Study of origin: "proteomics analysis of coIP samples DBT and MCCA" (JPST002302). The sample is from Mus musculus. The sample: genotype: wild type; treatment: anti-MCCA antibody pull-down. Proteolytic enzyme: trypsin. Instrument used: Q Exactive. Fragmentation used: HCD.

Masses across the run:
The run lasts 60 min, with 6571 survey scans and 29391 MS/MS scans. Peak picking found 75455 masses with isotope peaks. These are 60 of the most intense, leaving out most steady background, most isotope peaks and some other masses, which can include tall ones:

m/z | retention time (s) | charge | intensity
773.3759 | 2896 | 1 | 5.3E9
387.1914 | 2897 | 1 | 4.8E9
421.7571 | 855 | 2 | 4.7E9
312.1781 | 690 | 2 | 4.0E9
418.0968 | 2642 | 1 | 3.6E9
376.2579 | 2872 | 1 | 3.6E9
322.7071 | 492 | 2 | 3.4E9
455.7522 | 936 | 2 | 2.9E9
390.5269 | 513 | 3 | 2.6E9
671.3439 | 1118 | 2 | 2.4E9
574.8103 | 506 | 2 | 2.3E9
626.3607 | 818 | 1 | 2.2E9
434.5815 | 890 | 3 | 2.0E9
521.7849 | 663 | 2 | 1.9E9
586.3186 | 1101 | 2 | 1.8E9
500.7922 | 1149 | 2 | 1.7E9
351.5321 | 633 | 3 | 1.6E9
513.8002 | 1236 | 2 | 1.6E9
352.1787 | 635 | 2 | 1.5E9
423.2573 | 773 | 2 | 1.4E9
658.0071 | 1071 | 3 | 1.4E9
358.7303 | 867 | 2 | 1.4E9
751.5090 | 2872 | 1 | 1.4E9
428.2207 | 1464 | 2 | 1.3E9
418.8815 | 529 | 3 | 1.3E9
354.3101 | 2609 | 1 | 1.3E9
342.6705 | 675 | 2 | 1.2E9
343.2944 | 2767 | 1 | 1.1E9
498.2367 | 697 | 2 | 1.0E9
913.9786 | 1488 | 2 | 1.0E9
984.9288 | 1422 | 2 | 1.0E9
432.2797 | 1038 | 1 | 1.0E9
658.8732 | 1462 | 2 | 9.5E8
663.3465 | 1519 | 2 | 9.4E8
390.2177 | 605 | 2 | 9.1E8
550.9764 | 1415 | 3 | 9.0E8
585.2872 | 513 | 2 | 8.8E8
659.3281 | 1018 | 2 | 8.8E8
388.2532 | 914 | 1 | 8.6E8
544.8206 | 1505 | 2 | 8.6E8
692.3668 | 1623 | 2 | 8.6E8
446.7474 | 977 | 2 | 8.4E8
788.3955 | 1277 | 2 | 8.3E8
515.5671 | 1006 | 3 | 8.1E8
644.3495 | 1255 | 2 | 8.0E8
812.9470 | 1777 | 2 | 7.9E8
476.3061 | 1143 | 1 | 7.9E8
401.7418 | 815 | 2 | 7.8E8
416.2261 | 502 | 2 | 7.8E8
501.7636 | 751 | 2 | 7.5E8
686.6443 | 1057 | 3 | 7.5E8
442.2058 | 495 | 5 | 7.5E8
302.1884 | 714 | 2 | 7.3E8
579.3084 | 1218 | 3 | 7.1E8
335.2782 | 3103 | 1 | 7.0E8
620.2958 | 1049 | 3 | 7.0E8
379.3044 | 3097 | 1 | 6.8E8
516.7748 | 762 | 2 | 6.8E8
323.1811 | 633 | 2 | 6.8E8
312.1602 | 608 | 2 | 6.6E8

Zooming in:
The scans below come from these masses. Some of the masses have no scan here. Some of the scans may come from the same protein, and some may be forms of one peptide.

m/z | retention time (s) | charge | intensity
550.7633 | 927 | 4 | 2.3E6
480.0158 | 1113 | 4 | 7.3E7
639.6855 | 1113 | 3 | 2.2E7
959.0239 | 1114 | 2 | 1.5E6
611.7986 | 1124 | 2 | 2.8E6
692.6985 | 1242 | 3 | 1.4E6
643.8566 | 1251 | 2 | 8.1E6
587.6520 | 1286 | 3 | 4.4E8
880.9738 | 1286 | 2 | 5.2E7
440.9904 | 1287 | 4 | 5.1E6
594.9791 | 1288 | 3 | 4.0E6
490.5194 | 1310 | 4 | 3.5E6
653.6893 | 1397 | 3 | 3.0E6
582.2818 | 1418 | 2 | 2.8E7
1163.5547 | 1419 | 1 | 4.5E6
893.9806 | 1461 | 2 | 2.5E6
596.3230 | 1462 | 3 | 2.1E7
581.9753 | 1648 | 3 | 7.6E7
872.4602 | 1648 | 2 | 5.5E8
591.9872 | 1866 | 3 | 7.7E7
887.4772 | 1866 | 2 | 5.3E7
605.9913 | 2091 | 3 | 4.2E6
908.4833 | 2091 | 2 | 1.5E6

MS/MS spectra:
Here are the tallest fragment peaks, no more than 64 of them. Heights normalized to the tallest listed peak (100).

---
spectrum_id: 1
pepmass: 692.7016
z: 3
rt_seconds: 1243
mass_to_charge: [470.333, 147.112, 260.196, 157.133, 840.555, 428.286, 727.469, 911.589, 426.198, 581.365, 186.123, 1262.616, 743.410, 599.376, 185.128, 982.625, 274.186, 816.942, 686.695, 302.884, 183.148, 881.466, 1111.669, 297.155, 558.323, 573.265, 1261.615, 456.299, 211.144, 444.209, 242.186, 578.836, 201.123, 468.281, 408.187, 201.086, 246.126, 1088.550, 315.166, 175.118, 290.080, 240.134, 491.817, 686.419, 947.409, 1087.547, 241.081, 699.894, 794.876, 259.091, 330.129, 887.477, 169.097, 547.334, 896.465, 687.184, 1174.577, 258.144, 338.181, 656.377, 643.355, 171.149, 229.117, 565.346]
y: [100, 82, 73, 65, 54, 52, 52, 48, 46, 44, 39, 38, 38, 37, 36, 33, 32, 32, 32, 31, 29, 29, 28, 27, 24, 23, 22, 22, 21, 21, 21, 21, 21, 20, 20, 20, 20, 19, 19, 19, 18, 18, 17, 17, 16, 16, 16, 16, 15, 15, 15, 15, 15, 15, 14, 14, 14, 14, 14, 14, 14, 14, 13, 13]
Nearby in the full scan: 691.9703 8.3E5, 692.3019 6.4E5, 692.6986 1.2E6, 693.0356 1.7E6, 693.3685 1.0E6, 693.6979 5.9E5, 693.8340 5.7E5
Interpreted peaks: 147.11: y1 +K | 260.20: y2 +I | 470.33: y4 +PI | 599.38: y5 +E | 727.47: y6 +K | 840.56: y7 +L | 911.59: y8 +A | 456.30: y8²⁺ | 982.63: y9 +A | 491.82: y9²⁺ | 1111.67: y10 +E | 656.38: y12²⁺ +AE | 699.89: y13²⁺ +S | 743.41: y14²⁺ +S | 816.94: y15²⁺ +F | 881.47: y16²⁺ +Q(+0.98) | 315.17: b3 +EGK | 444.21: b4 +Q(+0.98) | 242.19: y2-H2O | 581.37: y5-H2O | 547.33: y10-H2O²⁺ | 297.16: b3-H2O | 426.20: b4-H2O | 573.27: b5-H2O | 947.41: b9-H2O | 794.88: b15-H2O²⁺ | 686.70: precursor-H2O³⁺ | 157.13: int(AL-CO) | 183.15: int(PI-CO) | 185.13: int(AL) | 186.12: int(GK) | 201.09: int(AE) | 211.14: int(PI) | 241.08: int(EE-H2O) | 258.14: int(KQ(+0.98)) | 259.09: int(EE) | 330.13: int(AEE) | 468.28: int(LKEP)
Possible sequences:
* EGKQ(+0.98)FSSAEEAALKEPIIK, probability 0.99

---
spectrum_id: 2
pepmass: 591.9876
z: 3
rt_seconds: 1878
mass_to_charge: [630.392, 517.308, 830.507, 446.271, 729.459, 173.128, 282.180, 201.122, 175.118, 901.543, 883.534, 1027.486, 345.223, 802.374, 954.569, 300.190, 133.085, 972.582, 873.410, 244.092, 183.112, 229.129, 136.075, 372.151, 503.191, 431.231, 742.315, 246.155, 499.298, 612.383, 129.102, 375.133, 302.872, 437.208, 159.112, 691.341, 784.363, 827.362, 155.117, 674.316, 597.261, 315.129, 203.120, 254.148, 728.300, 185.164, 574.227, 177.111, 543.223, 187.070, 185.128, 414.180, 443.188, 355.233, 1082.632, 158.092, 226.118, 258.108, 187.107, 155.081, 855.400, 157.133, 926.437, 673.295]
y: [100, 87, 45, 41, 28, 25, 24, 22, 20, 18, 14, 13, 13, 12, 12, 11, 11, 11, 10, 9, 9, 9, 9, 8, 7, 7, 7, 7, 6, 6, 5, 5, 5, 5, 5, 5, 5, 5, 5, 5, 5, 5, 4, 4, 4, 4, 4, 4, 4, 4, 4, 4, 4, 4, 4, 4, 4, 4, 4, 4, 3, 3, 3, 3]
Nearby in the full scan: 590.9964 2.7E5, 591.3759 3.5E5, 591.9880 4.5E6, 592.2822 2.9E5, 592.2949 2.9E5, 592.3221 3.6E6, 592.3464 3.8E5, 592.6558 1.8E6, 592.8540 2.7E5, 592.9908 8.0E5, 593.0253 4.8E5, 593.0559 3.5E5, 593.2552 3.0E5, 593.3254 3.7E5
Interpreted peaks: 175.12: y1 +R | 246.16: y2 +A | 345.22: y3 +V | 446.27: y4 +T | 517.31: y5 +A | 630.39: y6 +L | 729.46: y7 +V | 830.51: y8 +T | 901.54: y9 +A | 972.58: y10 +A | 201.12: b2 +IS | 300.19: b3 +V | 431.23: b4 +M | 674.32: b7 +GGE | 802.37: b8 +Q | 873.41: b9 +A | 158.09: y1-NH3 | 229.13: y2-NH3 | 499.30: y5-H2O | 612.38: y6-H2O | 883.53: y9-H2O | 954.57: y10-H2O | 1082.63: y11-H2O | 183.11: b2-H2O | 282.18: b3-H2O | 784.36: b8-H2O | 855.40: b9-H2O | 926.44: b10-H2O | 1027.49: b11-H2O | 173.13: a2 | 157.13: int(LA-CO) | 159.11: int(SV-CO) | 185.13: int(LA) | 187.07: int(GE) | 187.11: int(SV) | 244.09: int(GGE) | 258.11: int(EQ) | 315.13: int(GEQ) | 372.15: int(GGEQ) | 375.13: int(MGGE)
Possible sequences:
* ISVMGGEQAATVLATVAR, probability 0.99

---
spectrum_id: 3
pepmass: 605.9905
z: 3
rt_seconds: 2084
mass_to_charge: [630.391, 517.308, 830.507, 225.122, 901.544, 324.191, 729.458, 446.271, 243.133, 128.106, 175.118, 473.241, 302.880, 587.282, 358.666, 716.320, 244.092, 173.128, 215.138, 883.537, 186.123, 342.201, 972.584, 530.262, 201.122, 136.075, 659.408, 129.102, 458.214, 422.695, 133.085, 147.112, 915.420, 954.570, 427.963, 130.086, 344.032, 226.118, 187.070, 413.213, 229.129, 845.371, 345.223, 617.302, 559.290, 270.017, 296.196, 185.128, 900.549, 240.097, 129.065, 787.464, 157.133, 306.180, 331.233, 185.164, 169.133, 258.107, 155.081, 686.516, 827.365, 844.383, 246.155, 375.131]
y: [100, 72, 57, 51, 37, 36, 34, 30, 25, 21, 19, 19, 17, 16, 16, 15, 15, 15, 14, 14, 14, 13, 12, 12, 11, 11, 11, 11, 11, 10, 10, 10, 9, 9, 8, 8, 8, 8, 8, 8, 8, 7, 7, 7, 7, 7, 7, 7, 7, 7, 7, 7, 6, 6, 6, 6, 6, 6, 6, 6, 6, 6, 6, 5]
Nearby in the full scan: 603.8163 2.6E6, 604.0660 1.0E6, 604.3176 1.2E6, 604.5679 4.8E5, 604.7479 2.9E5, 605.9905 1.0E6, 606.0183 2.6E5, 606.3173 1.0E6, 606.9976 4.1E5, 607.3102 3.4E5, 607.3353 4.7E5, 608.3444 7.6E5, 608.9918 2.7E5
Relative to scan 2, the neutral mass is about 42.01 Da heavier. Shared peaks include that scan's y3, y4, y5, y6, y7, y8, y9 and y10. Moved by the same mass: scan 2's b2 to 243.13, b3 to 342.20, b4 to 473.24, b7 to 716.32, b8 to 844.38.
Interpreted peaks: 175.12: y1 +R | 246.16: y2 +A | 345.22: y3 +V | 446.27: y4 +T | 517.31: y5 +A | 630.39: y6 +L | 729.46: y7 +V | 830.51: y8 +T | 901.54: y9 +A | 972.58: y10 +A | 243.13: b2 +(+42.01)-IS | 342.20: b3 +V | 473.24: b4 +M | 530.26: b5 +G | 587.28: b6 +G | 716.32: b7 +E | 844.38: b8 +Q | 915.42: b9 +A | 229.13: y2-NH3 | 883.54: y9-H2O | 954.57: y10-H2O | 225.12: b2-H2O | 324.19: b3-H2O | 827.37: b8-NH3 | 128.11: a1 | 215.14: a2 | 559.29: a6 | 157.13: int(LA-CO) | 173.13: int(TV-CO) | 185.13: int(LA) | 187.07: int(GE) | 201.12: int(TV) | 240.10: int(EQ-H2O) | 244.09: int(GGE) | 258.11: int(EQ) | 375.13: int(MGGE)
Possible sequences:
* (+42.01)-ISVMGGEQAATVLATVAR, probability 0.85
* other, probability 0.15

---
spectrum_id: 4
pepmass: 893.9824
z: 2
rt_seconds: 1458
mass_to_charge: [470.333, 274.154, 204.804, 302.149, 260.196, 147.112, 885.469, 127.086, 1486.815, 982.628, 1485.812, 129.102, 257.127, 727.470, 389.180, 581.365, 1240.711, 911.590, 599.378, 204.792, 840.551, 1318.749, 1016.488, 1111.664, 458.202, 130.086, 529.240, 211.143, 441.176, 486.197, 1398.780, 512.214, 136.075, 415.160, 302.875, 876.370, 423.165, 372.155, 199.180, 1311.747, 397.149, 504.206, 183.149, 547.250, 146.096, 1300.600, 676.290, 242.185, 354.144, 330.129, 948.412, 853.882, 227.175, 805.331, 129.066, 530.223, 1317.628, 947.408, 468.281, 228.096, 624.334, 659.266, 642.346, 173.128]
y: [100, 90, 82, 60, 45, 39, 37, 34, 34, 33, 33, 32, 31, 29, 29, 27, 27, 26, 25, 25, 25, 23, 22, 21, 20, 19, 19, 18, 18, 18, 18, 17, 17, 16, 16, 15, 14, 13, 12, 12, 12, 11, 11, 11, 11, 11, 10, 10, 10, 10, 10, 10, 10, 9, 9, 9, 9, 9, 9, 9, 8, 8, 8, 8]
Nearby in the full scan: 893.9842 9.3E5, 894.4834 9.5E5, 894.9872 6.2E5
Compared with scan 1, this peptide measures about 289.13 Da lighter. Recurring here: that scan's y2, y4, y5, y6, y7, y8, y9 and y10.
Interpreted peaks: 147.11: y1 +K | 260.20: y2 +I | 470.33: y4 +PI | 599.38: y5 +E | 727.47: y6 +K | 840.55: y7 +L | 911.59: y8 +A | 982.63: y9 +A | 1111.66: y10 +E | 1240.71: y11 +E | 1311.75: y12 +A | 1398.78: y13 +S | 1485.81: y14 +S | 302.15: b2 +(+26.02)-QF | 389.18: b3 +S | 547.25: b5 +SA | 676.29: b6 +E | 805.33: b7 +E | 876.37: b8 +A | 947.41: b9 +A | 1317.63: b12 +LKE | 129.10: y1-H2O | 130.09: y1-NH3 | 242.19: y2-H2O | 581.37: y5-H2O | 372.16: b3-NH3 | 458.20: b4-H2O | 529.24: b5-H2O | 530.22: b5-NH3 | 659.27: b6-NH3 | 1300.60: b12-NH3 | 127.09: a1 | 274.15: a2 | 885.47: precursor-NH3²⁺ | 183.15: int(PI-CO) | 199.18: int(II-CO) | 211.14: int(PI) | 227.18: int(II) | 330.13: int(AEE) | 468.28: int(LKEP) | 948.41: b9 iso1 | 1486.82: y14 iso1
Possible sequences:
* (+26.02)-QFSSAEEAALKEPIIK, probability 0.85
* other, probability 0.15

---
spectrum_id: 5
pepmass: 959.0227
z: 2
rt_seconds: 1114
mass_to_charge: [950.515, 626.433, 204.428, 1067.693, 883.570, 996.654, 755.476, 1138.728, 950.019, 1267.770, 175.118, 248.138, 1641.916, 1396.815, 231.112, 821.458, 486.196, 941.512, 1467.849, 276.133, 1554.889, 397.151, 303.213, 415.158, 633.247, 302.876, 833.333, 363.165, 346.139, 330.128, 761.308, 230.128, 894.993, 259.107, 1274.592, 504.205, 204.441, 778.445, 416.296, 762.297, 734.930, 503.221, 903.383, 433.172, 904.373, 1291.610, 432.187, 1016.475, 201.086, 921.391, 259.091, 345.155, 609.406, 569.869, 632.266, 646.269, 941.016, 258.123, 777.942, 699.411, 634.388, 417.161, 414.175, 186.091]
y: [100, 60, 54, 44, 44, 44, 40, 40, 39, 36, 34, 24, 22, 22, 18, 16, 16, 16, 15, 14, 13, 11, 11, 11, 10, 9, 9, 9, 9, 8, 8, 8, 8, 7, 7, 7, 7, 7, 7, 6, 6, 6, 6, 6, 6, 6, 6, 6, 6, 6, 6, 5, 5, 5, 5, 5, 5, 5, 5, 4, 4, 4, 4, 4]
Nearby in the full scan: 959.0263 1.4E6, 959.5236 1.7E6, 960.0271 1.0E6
Interpreted peaks: 175.12: y1 +R | 303.21: y2 +K | 416.30: y3 +I | 626.43: y5 +PI | 755.48: y6 +E | 883.57: y7 +K | 996.65: y8 +L | 1067.69: y9 +A | 1138.73: y10 +A | 569.87: y10²⁺ | 1267.77: y11 +E | 634.39: y11²⁺ | 1396.82: y12 +E | 1467.85: y13 +A | 1554.89: y14 +S | 777.94: y14²⁺ | 1641.92: y15 +S | 821.46: y15²⁺ | 894.99: y16²⁺ +F | 276.13: b2 +QF | 363.17: b3 +S | 921.39: b9 | 1291.61: b12 +LKE | 609.41: y5-NH3 | 258.12: b2-H2O | 259.11: b2-NH3 | 345.16: b3-H2O | 346.14: b3-NH3 | 432.19: b4-H2O | 433.17: b4-NH3 | 503.22: b5-H2O | 504.21: b5-NH3 | 632.27: b6-H2O | 633.25: b6-NH3 | 761.31: b7-H2O | 762.30: b7-NH3 | 833.33: b8-NH3 | 903.38: b9-H2O | 904.37: b9-NH3 | 1274.59: b12-NH3 | 248.14: a2 | 950.02: precursor-H2O²⁺ | 950.52: precursor-NH3²⁺ | 201.09: int(AE) | 259.09: int(EE) | 330.13: int(AEE) | 417.16: int(SAEE) | 778.45: y14²⁺ iso1
Possible sequences:
* QFSSAEEAALKEPIIKR, probability 0.99

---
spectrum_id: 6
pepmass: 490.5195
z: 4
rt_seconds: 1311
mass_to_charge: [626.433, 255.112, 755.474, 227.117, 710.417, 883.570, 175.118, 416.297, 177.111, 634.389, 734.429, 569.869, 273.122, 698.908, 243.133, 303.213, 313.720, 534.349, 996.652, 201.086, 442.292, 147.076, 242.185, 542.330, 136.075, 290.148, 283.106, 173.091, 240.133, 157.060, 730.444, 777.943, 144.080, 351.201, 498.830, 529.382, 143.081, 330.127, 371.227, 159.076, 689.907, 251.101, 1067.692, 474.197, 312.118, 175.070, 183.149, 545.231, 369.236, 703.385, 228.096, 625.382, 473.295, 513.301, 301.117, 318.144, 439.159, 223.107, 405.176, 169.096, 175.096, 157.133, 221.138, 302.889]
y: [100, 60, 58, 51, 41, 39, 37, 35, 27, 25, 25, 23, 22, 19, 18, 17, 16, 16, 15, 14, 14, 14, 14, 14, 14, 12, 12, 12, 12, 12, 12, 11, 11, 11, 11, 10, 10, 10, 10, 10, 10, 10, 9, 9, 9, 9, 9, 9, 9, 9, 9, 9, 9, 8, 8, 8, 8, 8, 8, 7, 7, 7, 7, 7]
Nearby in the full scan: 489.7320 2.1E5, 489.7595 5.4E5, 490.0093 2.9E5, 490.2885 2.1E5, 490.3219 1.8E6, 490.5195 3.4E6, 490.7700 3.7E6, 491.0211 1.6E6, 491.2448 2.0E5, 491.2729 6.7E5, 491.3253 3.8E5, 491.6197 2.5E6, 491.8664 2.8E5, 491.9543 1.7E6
Against scan 5, this peptide measures about 42.02 Da heavier. Shared peaks include scan 5's y5, y6, y7, y8, y9, y10²⁺, y11²⁺ and y14²⁺. Shifted by that mass: scan 5's b2 to 318.14, b3 to 405.18.
Interpreted peaks: 175.12: y1 +R | 303.21: y2 +K | 416.30: y3 +I | 529.38: y4 +I | 626.43: y5 +P | 313.72: y5²⁺ | 755.47: y6 +E | 883.57: y7 +K | 442.29: y7²⁺ | 996.65: y8 +L | 498.83: y8²⁺ | 1067.69: y9 +A | 534.35: y9²⁺ | 569.87: y10²⁺ +A | 634.39: y11²⁺ +E | 698.91: y12²⁺ +E | 734.43: y13²⁺ +A | 777.94: y14²⁺ +S | 318.14: b2 +(+42.01)-QF | 405.18: b3 +S | 369.24: y6-H2O²⁺ | 625.38: y11-H2O²⁺ | 689.91: y12-H2O²⁺ | 301.12: b2-NH3 | 474.20: b4-H2O | 545.23: b5-H2O | 143.08: a1 | 290.15: a2 | 147.08: int(SS-CO) | 157.06: int(SS-H2O) | 159.08: int(SA) | 173.09: int(AE-CO) | 175.07: int(SS) | 201.09: int(AE) | 242.19: int(LK) | 312.12: int(AEE-H2O) | 330.13: int(AEE) | 371.23: int(LKE)
Possible sequences:
* (+42.01)-QFSSAEEAALKEPIIKR, probability 0.85
* other, probability 0.15

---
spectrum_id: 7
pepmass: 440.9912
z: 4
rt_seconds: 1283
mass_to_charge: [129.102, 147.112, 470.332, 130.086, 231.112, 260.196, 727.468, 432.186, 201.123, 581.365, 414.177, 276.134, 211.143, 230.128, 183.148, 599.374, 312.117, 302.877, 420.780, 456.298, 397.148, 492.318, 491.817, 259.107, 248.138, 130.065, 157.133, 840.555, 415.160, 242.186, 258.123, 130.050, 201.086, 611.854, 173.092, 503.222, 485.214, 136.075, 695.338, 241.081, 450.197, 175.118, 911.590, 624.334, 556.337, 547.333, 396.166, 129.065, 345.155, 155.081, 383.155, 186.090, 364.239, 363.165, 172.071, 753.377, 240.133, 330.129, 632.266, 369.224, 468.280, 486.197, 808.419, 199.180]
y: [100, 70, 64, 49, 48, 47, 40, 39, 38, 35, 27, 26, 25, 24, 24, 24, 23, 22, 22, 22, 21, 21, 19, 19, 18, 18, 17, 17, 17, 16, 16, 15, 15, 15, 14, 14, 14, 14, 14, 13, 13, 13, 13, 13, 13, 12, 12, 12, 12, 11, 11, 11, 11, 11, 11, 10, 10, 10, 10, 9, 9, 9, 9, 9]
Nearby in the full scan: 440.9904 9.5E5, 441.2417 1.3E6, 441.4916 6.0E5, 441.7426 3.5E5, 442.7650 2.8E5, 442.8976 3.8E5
Against scan 4, the neutral mass is about 26.01 Da lighter. Shared peaks include that scan's y1, y2, y4, y5, y6, y7 and y8. Moved by the same mass: that scan's b2 to 276.13, b3 to 363.17.
Interpreted peaks: 147.11: y1 +K | 260.20: y2 +I | 470.33: y4 +PI | 599.37: y5 +E | 727.47: y6 +K | 364.24: y6²⁺ | 840.56: y7 +L | 420.78: y7²⁺ | 911.59: y8 +A | 456.30: y8²⁺ | 491.82: y9²⁺ +A | 556.34: y10²⁺ +E | 276.13: b2 +QF | 363.17: b3 +S | 450.20: b4 +S | 129.10: y1-H2O | 130.09: y1-NH3 | 242.19: y2-H2O | 581.37: y5-H2O | 547.33: y10-H2O²⁺ | 611.85: y11-H2O²⁺ | 258.12: b2-H2O | 259.11: b2-NH3 | 345.16: b3-H2O | 432.19: b4-H2O | 503.22: b5-H2O | 632.27: b6-H2O | 248.14: a2 | 173.09: int(AE-CO) | 183.15: int(PI-CO) | 201.09: int(AE) | 211.14: int(PI) | 312.12: int(AEE-H2O) | 330.13: int(AEE) | 468.28: int(LKEP) | 492.32: y9²⁺ iso1
Possible sequences:
* QFSSAEEAALKEPIIK, probability 0.99

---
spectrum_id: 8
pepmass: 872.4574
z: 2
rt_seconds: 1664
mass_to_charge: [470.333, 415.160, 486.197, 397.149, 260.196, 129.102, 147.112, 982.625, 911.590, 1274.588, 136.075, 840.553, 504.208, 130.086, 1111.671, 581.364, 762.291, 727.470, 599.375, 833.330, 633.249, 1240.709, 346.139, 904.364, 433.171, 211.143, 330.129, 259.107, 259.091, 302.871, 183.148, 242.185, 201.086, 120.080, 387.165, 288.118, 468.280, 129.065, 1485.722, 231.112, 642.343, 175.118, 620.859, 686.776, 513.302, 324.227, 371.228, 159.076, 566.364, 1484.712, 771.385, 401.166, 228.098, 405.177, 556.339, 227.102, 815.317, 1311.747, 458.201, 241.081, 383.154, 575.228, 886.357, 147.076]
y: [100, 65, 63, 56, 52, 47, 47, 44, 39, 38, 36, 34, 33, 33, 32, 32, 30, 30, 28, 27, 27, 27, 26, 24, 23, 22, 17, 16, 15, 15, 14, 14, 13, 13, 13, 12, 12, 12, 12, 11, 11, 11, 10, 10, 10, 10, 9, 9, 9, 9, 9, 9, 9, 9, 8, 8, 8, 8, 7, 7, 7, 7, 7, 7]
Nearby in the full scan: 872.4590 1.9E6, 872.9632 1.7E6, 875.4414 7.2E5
Relative to scan 7, this peptide measures about 17.04 Da lighter. Recurring here: scan 7's y1, y2, y4, y5, y6, y7, y8 and y10²⁺. Moved by the same mass: that scan's b3 to 346.14, b4 to 433.17.
Interpreted peaks: 147.11: y1 +K | 260.20: y2 +I | 470.33: y4 +PI | 599.38: y5 +E | 727.47: y6 +K | 840.55: y7 +L | 911.59: y8 +A | 982.63: y9 +A | 1111.67: y10 +E | 556.34: y10²⁺ | 1240.71: y11 +E | 620.86: y11²⁺ | 1311.75: y12 +A | 259.11: b2 +(-17.03)-QF | 346.14: b3 +S | 433.17: b4 +S | 504.21: b5 +A | 633.25: b6 +E | 762.29: b7 +E | 833.33: b8 +A | 904.36: b9 +A | 1274.59: b12 +LKE | 1484.71: b14 +PI | 129.10: y1-H2O | 130.09: y1-NH3 | 242.19: y2-H2O | 581.36: y5-H2O | 415.16: b4-H2O | 486.20: b5-H2O | 815.32: b8-H2O | 886.36: b9-H2O | 231.11: a2 | 405.18: a4 | 159.08: int(SA) | 183.15: int(PI-CO) | 201.09: int(AE) | 211.14: int(PI) | 227.10: int(EP) | 241.08: int(EE-H2O) | 259.09: int(EE) | 288.12: int(SAE) | 324.23: int(PII) | 330.13: int(AEE) | 371.23: int(LKE) | 401.17: int(AEEA) | 468.28: int(LKEP) | 120.08: imm. F | 1485.72: b14 iso1
Possible sequences:
* (-17.03)-QFSSAEEAALKEPIIK, probability 0.99

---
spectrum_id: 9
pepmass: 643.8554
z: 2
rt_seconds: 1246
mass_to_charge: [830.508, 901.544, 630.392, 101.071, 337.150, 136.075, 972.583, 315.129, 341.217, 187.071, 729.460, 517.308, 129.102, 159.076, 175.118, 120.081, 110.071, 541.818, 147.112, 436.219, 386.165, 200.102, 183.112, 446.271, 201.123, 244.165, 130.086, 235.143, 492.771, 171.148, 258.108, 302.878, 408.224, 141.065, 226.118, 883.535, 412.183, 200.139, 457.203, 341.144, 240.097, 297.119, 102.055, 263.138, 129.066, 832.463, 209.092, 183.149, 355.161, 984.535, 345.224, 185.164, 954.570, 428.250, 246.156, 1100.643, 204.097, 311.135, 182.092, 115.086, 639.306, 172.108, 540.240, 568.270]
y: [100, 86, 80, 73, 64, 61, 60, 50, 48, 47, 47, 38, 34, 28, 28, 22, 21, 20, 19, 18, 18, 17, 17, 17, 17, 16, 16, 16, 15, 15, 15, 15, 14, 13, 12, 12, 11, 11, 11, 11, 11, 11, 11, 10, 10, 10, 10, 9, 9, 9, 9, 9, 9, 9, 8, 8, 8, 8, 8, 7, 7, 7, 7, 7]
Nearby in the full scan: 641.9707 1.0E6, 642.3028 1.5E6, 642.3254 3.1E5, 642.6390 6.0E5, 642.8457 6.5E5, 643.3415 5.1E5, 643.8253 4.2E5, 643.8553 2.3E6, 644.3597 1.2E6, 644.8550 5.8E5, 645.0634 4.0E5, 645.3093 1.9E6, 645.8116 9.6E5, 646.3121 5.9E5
Relative to scan 2, this peptide measures about 487.24 Da lighter. Recurring here: that scan's y3, y4, y5, y6, y7, y8, y9 and y10. Shifted by that mass: that scan's b7 to 187.07 (b2 here), b8 to 315.13 (b3 here), b9 to 386.17 (b4 here).
Interpreted peaks: 175.12: y1 +R | 246.16: y2 +A | 345.22: y3 +V | 446.27: y4 +T | 517.31: y5 +A | 630.39: y6 +L | 729.46: y7 +V | 830.51: y8 +T | 901.54: y9 +A | 972.58: y10 +A | 1100.64: y11 +Q | 187.07: b2 +GE | 315.13: b3 +Q | 386.17: b4 +A | 457.20: b5 +A | 883.54: y9-H2O | 954.57: y10-H2O | 541.82: y11-H2O²⁺ | 297.12: b3-H2O | 540.24: b6-H2O | 639.31: b7-H2O | 159.08: a2 | 172.11: int(QA-CO) | 183.11: int(TV-H2O) | 200.10: int(QA) | 201.12: int(TV) | 240.10: int(EQ-H2O) | 258.11: int(EQ) | 101.07: imm. Q | 102.06: imm. E
Possible sequences:
* GEQAATVLATVAR, probability 0.99

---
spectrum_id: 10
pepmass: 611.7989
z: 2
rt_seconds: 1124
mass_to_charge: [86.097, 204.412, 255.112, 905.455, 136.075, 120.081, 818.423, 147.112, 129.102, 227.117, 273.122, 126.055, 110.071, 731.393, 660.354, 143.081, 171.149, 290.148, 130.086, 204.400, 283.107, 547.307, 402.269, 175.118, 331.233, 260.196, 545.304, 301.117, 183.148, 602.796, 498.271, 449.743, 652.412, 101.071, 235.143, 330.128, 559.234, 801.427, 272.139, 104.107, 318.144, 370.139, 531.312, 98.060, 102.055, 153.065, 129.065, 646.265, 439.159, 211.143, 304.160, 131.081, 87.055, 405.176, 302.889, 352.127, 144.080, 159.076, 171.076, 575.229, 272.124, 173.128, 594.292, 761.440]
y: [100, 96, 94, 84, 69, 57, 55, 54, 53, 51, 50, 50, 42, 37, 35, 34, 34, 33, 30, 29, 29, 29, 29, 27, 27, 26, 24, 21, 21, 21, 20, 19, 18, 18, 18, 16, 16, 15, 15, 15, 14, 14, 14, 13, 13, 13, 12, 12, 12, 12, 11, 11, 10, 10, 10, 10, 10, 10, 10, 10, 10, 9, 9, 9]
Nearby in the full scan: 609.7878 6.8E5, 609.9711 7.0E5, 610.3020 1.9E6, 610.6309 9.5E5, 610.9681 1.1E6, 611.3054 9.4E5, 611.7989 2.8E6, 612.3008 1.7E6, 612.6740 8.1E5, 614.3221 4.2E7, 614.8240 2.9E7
Relative to scan 6, the neutral mass is about 736.47 Da lighter. Shared peaks include scan 6's b2 and b3. Shifted by that mass: that scan's y9 to 331.23 (y3 here).
Interpreted peaks: 147.11: y1 +K | 260.20: y2 +L | 331.23: y3 +A | 402.27: y4 +A | 531.31: y5 +E | 660.35: y6 +E | 731.39: y7 +A | 818.42: y8 +S | 905.46: y9 +S | 171.08: b1 +(+42.01)-Q | 318.14: b2 +F | 405.18: b3 +S | 129.10: y1-H2O | 130.09: y1-NH3 | 301.12: b2-NH3 | 143.08: a1 | 290.15: a2 | 602.80: precursor-H2O²⁺ | 272.12: int(EAA) | 330.13: int(AEE) | 86.10: imm. L/I | 101.07: imm. Q | 102.06: imm. E | 120.08: imm. F
Possible sequences:
* (+42.01)-QFSSAEEAALK, probability 0.85
* other, probability 0.15

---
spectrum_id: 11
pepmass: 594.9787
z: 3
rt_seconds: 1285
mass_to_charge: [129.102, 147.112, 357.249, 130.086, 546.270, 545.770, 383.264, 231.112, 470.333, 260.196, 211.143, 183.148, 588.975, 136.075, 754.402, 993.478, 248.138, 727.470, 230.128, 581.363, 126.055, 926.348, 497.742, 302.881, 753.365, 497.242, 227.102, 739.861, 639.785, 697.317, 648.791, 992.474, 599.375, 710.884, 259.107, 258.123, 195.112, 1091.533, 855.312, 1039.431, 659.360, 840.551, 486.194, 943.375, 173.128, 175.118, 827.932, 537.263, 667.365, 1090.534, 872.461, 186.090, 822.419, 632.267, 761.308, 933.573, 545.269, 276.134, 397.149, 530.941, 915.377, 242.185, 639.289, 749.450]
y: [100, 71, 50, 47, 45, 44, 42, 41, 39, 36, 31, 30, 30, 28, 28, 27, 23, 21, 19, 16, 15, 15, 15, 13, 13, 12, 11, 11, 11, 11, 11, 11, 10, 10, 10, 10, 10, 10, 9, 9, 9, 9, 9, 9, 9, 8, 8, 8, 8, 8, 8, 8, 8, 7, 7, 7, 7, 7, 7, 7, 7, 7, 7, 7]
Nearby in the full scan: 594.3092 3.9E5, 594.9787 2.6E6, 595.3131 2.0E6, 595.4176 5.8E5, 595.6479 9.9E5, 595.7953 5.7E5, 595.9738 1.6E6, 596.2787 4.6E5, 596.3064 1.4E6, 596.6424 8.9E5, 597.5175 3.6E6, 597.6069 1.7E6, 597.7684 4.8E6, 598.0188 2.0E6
Relative to scan 7, the neutral mass is about 21.98 Da heavier. Shared peaks include scan 7's b2, y1, y2, y4, y5, y6 and y7.
Interpreted peaks: 147.11: y1 +K | 260.20: y2 +I | 470.33: y4 +PI | 599.38: y5 +E | 727.47: y6 +K | 840.55: y7 +L | 667.37: y12²⁺ | 710.88: y13²⁺ +S | 754.40: y14²⁺ +S | 827.93: y15²⁺ +F | 276.13: b2 +QF | 943.38: b9 | 129.10: y1-H2O | 130.09: y1-NH3 | 242.19: y2-H2O | 581.36: y5-H2O | 258.12: b2-H2O | 259.11: b2-NH3 | 855.31: b8-NH3 | 926.35: b9-NH3 | 1039.43: b10-NH3 | 648.79: b12-NH3²⁺ | 697.32: b13-NH3²⁺ | 753.37: b14-H2O²⁺ | 248.14: a2 | 915.38: a9 | 588.98: precursor-H2O³⁺
Possible sequences:
* QFSSAEEAALKEPIIK, carrying a sodium ion in place of a proton (+21.982 Da) at an undetermined site, probability 0.90

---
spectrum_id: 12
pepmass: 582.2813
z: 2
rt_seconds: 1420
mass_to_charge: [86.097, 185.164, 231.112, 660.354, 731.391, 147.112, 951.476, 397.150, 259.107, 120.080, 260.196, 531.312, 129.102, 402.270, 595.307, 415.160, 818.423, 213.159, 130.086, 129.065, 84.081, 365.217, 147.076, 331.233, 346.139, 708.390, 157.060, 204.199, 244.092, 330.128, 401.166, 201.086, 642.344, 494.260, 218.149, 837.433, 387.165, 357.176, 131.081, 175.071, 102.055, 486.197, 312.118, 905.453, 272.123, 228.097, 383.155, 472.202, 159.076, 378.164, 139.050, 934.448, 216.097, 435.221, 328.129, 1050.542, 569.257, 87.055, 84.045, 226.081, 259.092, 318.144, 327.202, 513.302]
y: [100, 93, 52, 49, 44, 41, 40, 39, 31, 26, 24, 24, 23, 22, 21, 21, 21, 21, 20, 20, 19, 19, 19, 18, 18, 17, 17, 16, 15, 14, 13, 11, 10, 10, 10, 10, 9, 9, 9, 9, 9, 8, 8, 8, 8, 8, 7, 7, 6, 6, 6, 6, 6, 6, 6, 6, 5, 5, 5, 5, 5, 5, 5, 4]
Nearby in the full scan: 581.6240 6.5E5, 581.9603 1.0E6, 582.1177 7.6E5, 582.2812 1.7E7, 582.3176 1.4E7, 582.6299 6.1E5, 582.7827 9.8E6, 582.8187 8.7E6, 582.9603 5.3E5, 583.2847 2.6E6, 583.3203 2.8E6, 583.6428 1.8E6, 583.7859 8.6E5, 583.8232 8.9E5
Against scan 8, the neutral mass is about 580.35 Da lighter. The peaks in common include that scan's b2, b3, y1 and y2. Moved by the same mass: scan 8's y8 to 331.23 (y3 here), y9 to 402.27 (y4 here), y10 to 531.31 (y5 here), y11 to 660.35 (y6 here), y12 to 731.39 (y7 here).
Interpreted peaks: 147.11: y1 +K | 260.20: y2 +L | 331.23: y3 +A | 402.27: y4 +A | 531.31: y5 +E | 660.35: y6 +E | 731.39: y7 +A | 818.42: y8 +S | 905.45: y9 +S | 259.11: b2 +(-17.03)-QF | 346.14: b3 +S | 129.10: y1-H2O | 130.09: y1-NH3 | 513.30: y5-H2O | 642.34: y6-H2O | 328.13: b3-H2O | 415.16: b4-H2O | 486.20: b5-H2O | 84.05: a1 | 231.11: a2 | 318.14: a3 | 131.08: int(SA-CO) | 147.08: int(SS-CO) | 157.06: int(SS-H2O) | 159.08: int(SA) | 175.07: int(SS) | 201.09: int(AE) | 259.09: int(EE) | 272.12: int(EAA) | 312.12: int(AEE-H2O) | 330.13: int(AEE) | 401.17: int(AEEA) | 84.08: imm. K-NH3 | 86.10: imm. L/I | 102.06: imm. E | 120.08: imm. F
Possible sequences:
* (-17.03)-QFSSAEEAALK, probability 0.99

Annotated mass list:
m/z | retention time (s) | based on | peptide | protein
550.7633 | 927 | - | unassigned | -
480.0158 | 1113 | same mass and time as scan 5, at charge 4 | QFSSAEEAALKEPIIKR | Mccc2
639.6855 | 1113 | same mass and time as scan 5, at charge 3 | QFSSAEEAALKEPIIKR | Mccc2
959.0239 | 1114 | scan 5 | QFSSAEEAALKEPIIKR | Mccc2
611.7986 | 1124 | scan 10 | (+42.01)-QFSSAEEAALK | Mccc2
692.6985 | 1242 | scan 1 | EGKQ(+0.98)FSSAEEAALKEPIIK | Mccc2
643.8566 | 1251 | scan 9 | GEQAATVLATVAR | Mccc2
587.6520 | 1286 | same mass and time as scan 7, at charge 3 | QFSSAEEAALKEPIIK | Mccc2
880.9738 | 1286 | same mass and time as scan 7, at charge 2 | QFSSAEEAALKEPIIK | Mccc2
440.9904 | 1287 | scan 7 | QFSSAEEAALKEPIIK | Mccc2
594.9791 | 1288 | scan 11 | QFSSAEEAALKEPIIK with a sodium ion in place of a proton (+21.982 Da); the site is not settled | Mccc2
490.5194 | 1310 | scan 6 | (+42.01)-QFSSAEEAALKEPIIKR | Mccc2
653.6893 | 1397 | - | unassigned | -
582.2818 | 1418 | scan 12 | (-17.03)-QFSSAEEAALK | Mccc2
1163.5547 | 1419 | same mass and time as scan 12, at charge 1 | (-17.03)-QFSSAEEAALK | Mccc2
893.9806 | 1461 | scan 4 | (+26.02)-QFSSAEEAALKEPIIK | Mccc2
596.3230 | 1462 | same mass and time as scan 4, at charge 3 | (+26.02)-QFSSAEEAALKEPIIK | Mccc2
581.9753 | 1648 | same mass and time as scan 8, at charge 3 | (-17.03)-QFSSAEEAALKEPIIK | Mccc2
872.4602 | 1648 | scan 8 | (-17.03)-QFSSAEEAALKEPIIK | Mccc2
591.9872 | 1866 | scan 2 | ISVMGGEQAATVLATVAR | Mccc2
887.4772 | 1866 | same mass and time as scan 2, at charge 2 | ISVMGGEQAATVLATVAR | Mccc2
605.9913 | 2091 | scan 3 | (+42.01)-ISVMGGEQAATVLATVAR | Mccc2
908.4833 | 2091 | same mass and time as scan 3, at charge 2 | (+42.01)-ISVMGGEQAATVLATVAR | Mccc2

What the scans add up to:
- Scans 1, 2, 3, 4, 5, 6, 7, 8, 9, 10, 11 and 12: 6 peptides of Methylcrotonoyl-CoA carboxylase beta chain, mitochondrial (Mccc2, Q3ULD5). These scans cover residues 470-487 and 493-512 of its 563 residues.